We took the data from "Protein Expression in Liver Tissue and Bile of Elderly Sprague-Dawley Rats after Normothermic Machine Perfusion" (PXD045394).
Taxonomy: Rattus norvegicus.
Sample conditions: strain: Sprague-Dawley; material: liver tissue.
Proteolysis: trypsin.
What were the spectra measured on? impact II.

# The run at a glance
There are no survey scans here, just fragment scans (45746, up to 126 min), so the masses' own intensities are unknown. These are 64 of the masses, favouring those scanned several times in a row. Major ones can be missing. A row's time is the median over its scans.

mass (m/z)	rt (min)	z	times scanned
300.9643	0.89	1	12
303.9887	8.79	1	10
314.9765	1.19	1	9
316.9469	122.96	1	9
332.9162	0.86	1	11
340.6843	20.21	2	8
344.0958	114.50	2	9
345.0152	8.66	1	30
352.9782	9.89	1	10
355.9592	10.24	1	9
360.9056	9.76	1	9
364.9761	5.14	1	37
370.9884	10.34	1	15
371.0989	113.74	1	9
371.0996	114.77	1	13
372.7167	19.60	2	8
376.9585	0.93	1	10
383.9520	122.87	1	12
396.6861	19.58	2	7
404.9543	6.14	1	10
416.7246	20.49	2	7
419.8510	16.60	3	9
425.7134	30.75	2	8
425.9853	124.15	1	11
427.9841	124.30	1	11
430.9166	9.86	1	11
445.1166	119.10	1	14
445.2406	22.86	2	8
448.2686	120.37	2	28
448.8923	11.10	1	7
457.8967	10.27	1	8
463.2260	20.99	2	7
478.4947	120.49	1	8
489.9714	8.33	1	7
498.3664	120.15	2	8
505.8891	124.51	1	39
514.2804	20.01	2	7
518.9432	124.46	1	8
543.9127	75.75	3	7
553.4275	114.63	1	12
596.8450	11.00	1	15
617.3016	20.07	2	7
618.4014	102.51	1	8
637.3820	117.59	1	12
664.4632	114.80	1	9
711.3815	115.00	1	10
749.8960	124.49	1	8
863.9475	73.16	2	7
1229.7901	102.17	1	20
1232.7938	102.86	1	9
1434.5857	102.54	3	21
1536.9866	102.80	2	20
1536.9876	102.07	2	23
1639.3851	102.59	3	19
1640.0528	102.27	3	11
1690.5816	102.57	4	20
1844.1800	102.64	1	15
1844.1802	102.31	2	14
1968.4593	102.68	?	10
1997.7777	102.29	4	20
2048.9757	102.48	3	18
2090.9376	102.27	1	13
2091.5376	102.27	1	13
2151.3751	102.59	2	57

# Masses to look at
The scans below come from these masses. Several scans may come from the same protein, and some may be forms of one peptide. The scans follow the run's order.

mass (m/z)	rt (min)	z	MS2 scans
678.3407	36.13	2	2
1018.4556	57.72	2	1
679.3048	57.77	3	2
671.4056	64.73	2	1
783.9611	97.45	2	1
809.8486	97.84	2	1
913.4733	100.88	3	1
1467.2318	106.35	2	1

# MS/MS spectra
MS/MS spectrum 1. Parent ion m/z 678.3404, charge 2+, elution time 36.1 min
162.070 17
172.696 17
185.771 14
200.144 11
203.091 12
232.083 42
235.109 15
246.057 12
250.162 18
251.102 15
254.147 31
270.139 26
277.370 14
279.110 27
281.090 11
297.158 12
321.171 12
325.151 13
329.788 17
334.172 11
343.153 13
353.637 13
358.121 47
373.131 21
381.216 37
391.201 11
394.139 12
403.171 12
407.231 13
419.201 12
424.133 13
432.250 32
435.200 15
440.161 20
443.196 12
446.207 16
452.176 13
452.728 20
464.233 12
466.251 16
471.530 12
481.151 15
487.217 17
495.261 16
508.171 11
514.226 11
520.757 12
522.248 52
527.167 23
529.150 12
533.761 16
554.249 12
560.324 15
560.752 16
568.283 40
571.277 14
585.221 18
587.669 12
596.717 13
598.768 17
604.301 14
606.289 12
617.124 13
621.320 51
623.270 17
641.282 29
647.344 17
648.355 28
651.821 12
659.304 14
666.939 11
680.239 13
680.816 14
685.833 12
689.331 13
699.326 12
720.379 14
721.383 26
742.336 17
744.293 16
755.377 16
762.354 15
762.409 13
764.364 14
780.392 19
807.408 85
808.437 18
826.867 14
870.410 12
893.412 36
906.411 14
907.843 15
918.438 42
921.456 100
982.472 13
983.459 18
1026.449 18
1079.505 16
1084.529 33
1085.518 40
ID: ASLYNSVVSNSSK (99%)
Peak labels:
254.147 b3-H2O
321.171 y3
452.728 y9-NH3++
522.248 y5
533.761 y10-H2O++
604.301 y6-NH3
621.320 y6
720.379 y7
807.408 y8
921.456 b9
1084.529 y10

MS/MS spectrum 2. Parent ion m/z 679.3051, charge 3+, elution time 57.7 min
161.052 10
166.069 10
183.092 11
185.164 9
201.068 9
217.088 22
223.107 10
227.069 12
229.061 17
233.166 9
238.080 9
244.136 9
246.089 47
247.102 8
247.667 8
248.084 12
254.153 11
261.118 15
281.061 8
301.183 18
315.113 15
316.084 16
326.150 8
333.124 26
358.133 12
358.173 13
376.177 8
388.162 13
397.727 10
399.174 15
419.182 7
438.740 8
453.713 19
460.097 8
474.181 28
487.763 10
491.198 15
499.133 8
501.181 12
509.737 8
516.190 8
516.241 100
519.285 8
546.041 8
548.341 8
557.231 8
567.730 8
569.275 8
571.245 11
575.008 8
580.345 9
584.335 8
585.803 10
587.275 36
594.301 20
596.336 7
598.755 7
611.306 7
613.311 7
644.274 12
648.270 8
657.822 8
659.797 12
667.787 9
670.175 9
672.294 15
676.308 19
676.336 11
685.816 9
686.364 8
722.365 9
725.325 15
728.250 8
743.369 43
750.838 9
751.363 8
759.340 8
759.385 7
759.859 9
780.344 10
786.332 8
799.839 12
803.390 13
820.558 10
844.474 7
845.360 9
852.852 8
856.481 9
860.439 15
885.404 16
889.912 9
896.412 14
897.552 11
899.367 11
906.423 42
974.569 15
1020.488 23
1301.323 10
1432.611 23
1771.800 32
ID: MNSWFNHVNYGVAPEDR (99%)
Peak labels:
229.061 b2-NH3
246.089 b2
315.113 b3-H2O
333.124 b3
388.162 internal-NSW
399.174 internal-FNH
419.182 y3
453.713 y8++
501.181 b4-H2O
516.241 y4
557.231 b9-NH3++
569.275 y5-H2O
587.275 y5
648.270 b5-H2O
685.816 y12++
725.325 b12++
743.369 y7
750.838 y13-NH3++
899.367 b7-H2O
906.423 y8
1020.488 y9
1432.611 b12-NH3

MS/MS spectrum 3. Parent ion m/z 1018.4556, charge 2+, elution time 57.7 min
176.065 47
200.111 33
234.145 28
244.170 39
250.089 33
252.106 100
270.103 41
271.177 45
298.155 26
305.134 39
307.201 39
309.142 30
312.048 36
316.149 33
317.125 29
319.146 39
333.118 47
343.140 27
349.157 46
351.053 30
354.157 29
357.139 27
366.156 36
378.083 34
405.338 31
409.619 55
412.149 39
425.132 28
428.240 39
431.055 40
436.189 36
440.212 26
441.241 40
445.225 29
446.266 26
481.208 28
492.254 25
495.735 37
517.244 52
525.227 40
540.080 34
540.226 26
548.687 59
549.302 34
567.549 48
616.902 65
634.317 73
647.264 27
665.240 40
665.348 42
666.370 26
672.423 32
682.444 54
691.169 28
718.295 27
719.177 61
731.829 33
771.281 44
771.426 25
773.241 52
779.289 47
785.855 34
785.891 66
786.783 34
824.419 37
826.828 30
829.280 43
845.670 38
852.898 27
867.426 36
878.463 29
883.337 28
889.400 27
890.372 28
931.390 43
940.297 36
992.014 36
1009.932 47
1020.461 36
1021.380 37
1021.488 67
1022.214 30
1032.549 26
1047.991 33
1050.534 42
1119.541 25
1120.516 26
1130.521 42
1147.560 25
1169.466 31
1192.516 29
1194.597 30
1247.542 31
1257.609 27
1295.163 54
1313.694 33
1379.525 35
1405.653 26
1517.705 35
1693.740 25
ID: MNSWFNHVNYGVAPEDR (90%)
Peak labels:
305.134 a3
333.118 b3
647.264 b10++
889.400 y8-NH3
931.390 b16++
1009.932 prec-NH3++
1020.461 y9
1119.541 y10
1517.705 y13

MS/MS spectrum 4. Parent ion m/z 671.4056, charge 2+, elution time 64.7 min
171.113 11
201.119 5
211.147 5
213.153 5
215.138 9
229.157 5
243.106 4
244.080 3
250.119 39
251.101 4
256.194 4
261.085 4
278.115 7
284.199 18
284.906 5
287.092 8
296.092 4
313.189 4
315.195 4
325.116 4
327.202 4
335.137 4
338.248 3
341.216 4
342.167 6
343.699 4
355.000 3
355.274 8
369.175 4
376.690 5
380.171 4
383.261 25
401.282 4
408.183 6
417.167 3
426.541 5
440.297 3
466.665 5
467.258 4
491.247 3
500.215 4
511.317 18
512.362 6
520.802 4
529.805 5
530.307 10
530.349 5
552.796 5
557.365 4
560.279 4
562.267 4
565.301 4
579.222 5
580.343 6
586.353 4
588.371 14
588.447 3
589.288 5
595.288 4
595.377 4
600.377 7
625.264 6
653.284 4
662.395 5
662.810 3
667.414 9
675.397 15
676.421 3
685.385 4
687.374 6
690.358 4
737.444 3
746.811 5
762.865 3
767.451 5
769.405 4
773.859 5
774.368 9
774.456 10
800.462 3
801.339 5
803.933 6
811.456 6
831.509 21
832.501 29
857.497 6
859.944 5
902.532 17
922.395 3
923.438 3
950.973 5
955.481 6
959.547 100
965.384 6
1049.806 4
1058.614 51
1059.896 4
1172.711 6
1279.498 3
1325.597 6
ID: VAIVGAGVSGLASIK (99%)
Peak labels:
171.113 b2
284.199 b3
341.216 internal-AIVG
383.261 b4
511.317 b6
520.802 y12-H2O++
529.805 y12++
586.353 y13++
588.371 y6
662.395 prec-H2O++
667.414 b8
675.397 y7
811.456 b10
831.509 y9
902.532 y10
959.547 y11
1058.614 y12

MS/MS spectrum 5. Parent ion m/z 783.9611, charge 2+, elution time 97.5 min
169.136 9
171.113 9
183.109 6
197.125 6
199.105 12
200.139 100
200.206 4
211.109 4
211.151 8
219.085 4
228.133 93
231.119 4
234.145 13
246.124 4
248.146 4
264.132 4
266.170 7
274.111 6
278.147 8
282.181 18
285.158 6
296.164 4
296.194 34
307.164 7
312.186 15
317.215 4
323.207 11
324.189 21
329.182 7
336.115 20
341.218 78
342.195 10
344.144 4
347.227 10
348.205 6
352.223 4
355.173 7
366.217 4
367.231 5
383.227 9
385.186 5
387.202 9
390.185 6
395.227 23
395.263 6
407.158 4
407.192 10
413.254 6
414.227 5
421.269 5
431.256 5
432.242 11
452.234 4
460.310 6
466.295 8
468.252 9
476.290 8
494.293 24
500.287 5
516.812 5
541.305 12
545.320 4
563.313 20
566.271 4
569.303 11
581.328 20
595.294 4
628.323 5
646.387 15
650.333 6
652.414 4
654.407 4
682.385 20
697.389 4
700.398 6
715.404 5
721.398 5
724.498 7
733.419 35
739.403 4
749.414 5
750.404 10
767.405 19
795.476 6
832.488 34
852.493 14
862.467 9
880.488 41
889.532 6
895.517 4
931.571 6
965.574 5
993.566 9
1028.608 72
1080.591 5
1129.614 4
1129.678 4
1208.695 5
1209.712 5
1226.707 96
ID: NLLPTPVVSWLISK (99%)
Peak labels:
171.113 internal-PT-CO
199.105 internal-PT
200.139 a2
211.109 b2-NH3
228.133 b2
234.145 y2
296.194 internal-PVV
323.207 b3-H2O
324.189 b3-NH3
341.218 b3
347.227 y3
383.227 internal-PVVS
387.202 internal-SWL
395.227 internal-PTPV
413.254 internal-WLI
460.310 y4
494.293 internal-PTPVV
500.287 internal-SWLI
569.303 internal-PVVSW
581.328 internal-PTPVVS
646.387 y5
682.385 internal-PVVSWL
715.404 y6-H2O
733.419 y6
832.488 y7
1028.608 y9
1208.695 y11-H2O
1226.707 y11

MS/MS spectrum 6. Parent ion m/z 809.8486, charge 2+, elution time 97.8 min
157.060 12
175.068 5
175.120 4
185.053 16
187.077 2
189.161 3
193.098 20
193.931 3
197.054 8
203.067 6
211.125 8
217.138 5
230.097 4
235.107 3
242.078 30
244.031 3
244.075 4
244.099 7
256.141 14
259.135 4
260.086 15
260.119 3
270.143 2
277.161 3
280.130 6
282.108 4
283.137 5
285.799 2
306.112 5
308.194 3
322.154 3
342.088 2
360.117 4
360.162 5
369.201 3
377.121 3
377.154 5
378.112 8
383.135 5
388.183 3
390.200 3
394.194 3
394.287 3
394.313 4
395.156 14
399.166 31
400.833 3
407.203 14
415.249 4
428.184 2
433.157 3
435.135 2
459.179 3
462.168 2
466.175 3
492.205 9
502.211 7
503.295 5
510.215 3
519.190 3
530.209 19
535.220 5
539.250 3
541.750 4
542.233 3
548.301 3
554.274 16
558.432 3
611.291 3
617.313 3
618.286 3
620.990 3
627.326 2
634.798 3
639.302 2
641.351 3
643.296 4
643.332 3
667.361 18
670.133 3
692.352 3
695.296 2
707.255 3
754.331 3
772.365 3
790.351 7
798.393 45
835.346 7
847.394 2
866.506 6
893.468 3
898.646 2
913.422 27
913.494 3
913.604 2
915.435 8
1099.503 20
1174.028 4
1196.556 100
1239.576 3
ID: DSGYPWDMIFMTR (99%)
Peak labels:
175.068 a2
175.120 y1
185.053 b2-H2O
203.067 b2
242.078 b3-H2O
260.086 b3
399.166 internal-PWD
407.203 y3
530.209 internal-PWDM
541.750 y8-NH3++
554.274 y4
667.361 y5
798.393 y6
913.422 y7
1099.503 y8
1196.556 y9

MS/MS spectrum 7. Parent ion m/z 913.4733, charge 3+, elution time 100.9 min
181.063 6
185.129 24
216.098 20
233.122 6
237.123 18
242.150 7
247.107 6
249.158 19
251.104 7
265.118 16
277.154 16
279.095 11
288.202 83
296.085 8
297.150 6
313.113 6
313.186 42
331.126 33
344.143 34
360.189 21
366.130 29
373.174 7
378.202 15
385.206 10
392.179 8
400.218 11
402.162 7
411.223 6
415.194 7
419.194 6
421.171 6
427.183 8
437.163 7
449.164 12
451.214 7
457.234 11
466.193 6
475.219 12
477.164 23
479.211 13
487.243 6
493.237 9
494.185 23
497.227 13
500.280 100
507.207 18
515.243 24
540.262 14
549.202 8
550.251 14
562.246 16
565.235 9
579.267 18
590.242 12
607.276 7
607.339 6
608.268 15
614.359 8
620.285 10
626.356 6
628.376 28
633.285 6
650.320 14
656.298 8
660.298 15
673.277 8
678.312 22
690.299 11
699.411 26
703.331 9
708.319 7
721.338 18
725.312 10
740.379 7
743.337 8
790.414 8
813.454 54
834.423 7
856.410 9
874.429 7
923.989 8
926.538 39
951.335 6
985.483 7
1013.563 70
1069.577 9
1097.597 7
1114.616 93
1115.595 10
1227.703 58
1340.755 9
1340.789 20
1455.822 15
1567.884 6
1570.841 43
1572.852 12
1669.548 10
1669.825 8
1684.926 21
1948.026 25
ID: ALQSDYITYIDDLLTSINAKPDLR (99%)
Peak labels:
185.129 b2
216.098 internal-QS
237.123 internal-TY-CO
242.150 internal-LQ
247.107 internal-TY-H2O
249.158 internal-YI-CO
251.104 internal-DY-CO
265.118 internal-TY
277.154 internal-YI
279.095 internal-DY
288.202 y2
313.113 internal-QSD-H2O
313.186 b3
331.126 internal-QSD
344.143 internal-IDD
360.189 internal-YIT-H2O
366.130 internal-SDY
378.202 internal-YIT
392.179 internal-DYI
400.218 b4
479.211 internal-SDYI
494.185 internal-QSDY
500.280 y4
507.207 internal-YIDD
515.243 b5
614.359 y11++
628.376 y5
660.298 b6-H2O
678.312 b6
699.411 y6
813.454 y7
874.429 b8-H2O
923.989 y16++
926.538 y8
1013.563 y9
1097.597 y10-NH3
1114.616 y10
1227.703 y11
1340.789 y12
1455.822 y13
1570.841 y14
1948.026 y17

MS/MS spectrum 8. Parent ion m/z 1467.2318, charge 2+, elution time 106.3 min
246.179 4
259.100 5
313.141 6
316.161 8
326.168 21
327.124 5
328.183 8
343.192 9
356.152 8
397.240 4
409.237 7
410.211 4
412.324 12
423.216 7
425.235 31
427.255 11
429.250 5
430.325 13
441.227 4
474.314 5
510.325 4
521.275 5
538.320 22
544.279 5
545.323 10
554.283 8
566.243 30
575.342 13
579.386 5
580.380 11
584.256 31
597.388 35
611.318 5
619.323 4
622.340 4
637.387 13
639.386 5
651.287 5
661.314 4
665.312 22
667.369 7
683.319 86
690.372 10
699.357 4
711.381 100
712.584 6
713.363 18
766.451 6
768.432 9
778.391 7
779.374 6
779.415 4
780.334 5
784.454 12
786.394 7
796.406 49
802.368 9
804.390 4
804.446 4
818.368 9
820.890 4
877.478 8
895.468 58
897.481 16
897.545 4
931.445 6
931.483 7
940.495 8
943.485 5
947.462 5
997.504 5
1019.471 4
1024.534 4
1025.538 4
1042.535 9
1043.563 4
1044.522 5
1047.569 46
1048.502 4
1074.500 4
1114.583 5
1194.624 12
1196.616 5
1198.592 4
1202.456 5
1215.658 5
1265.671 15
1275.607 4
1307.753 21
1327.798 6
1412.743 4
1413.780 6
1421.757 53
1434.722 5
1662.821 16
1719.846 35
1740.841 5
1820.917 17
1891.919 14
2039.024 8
ID: EEPIDVIVFATGYSFAFPFLDESIVK (99%)
Peak labels:
246.179 y2
326.168 internal-PID
328.183 internal-IDV
356.152 b3
425.235 internal-PIDV
427.255 internal-DVIV
538.320 internal-PIDVI
566.243 b5-H2O
575.342 y5
584.256 b5
637.387 internal-PIDVIV
665.312 b6-H2O
683.319 b6
690.372 y6
778.391 b7-H2O
796.406 b7
877.478 b8-H2O
895.468 b8
1024.534 b9-H2O
1025.538 b9-H2O 13C
1042.535 b9
1047.569 y9
1194.624 y10
1196.616 b11-H2O
1265.671 y11
1412.743 y12
1434.722 b13
1662.821 y14
1719.846 y15
1820.917 y16
1891.919 y17
2039.024 y18

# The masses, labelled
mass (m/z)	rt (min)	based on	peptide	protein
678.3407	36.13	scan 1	ASLYNSVVSNSSK	Fmo1
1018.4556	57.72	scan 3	MNSWFNHVNYGVAPEDR	Fmo1
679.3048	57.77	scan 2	MNSWFNHVNYGVAPEDR	Fmo1
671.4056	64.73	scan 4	VAIVGAGVSGLASIK	Fmo1
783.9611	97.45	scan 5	NLLPTPVVSWLISK	Fmo1
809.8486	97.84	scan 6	DSGYPWDMIFMTR	Fmo1
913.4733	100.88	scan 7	ALQSDYITYIDDLLTSINAKPDLR	Fmo1
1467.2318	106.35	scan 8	EEPIDVIVFATGYSFAFPFLDESIVK	Fmo1

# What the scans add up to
- Scans 1, 2, 3, 4, 5, 6, 7 and 8: 7 peptides of Flavin-containing monooxygenase 1 (Fmo1, P36365). These scans cover residues 5-19, 52-64, 226-238, 245-258, 260-276, 319-344 and 427-450 of its 532 residues.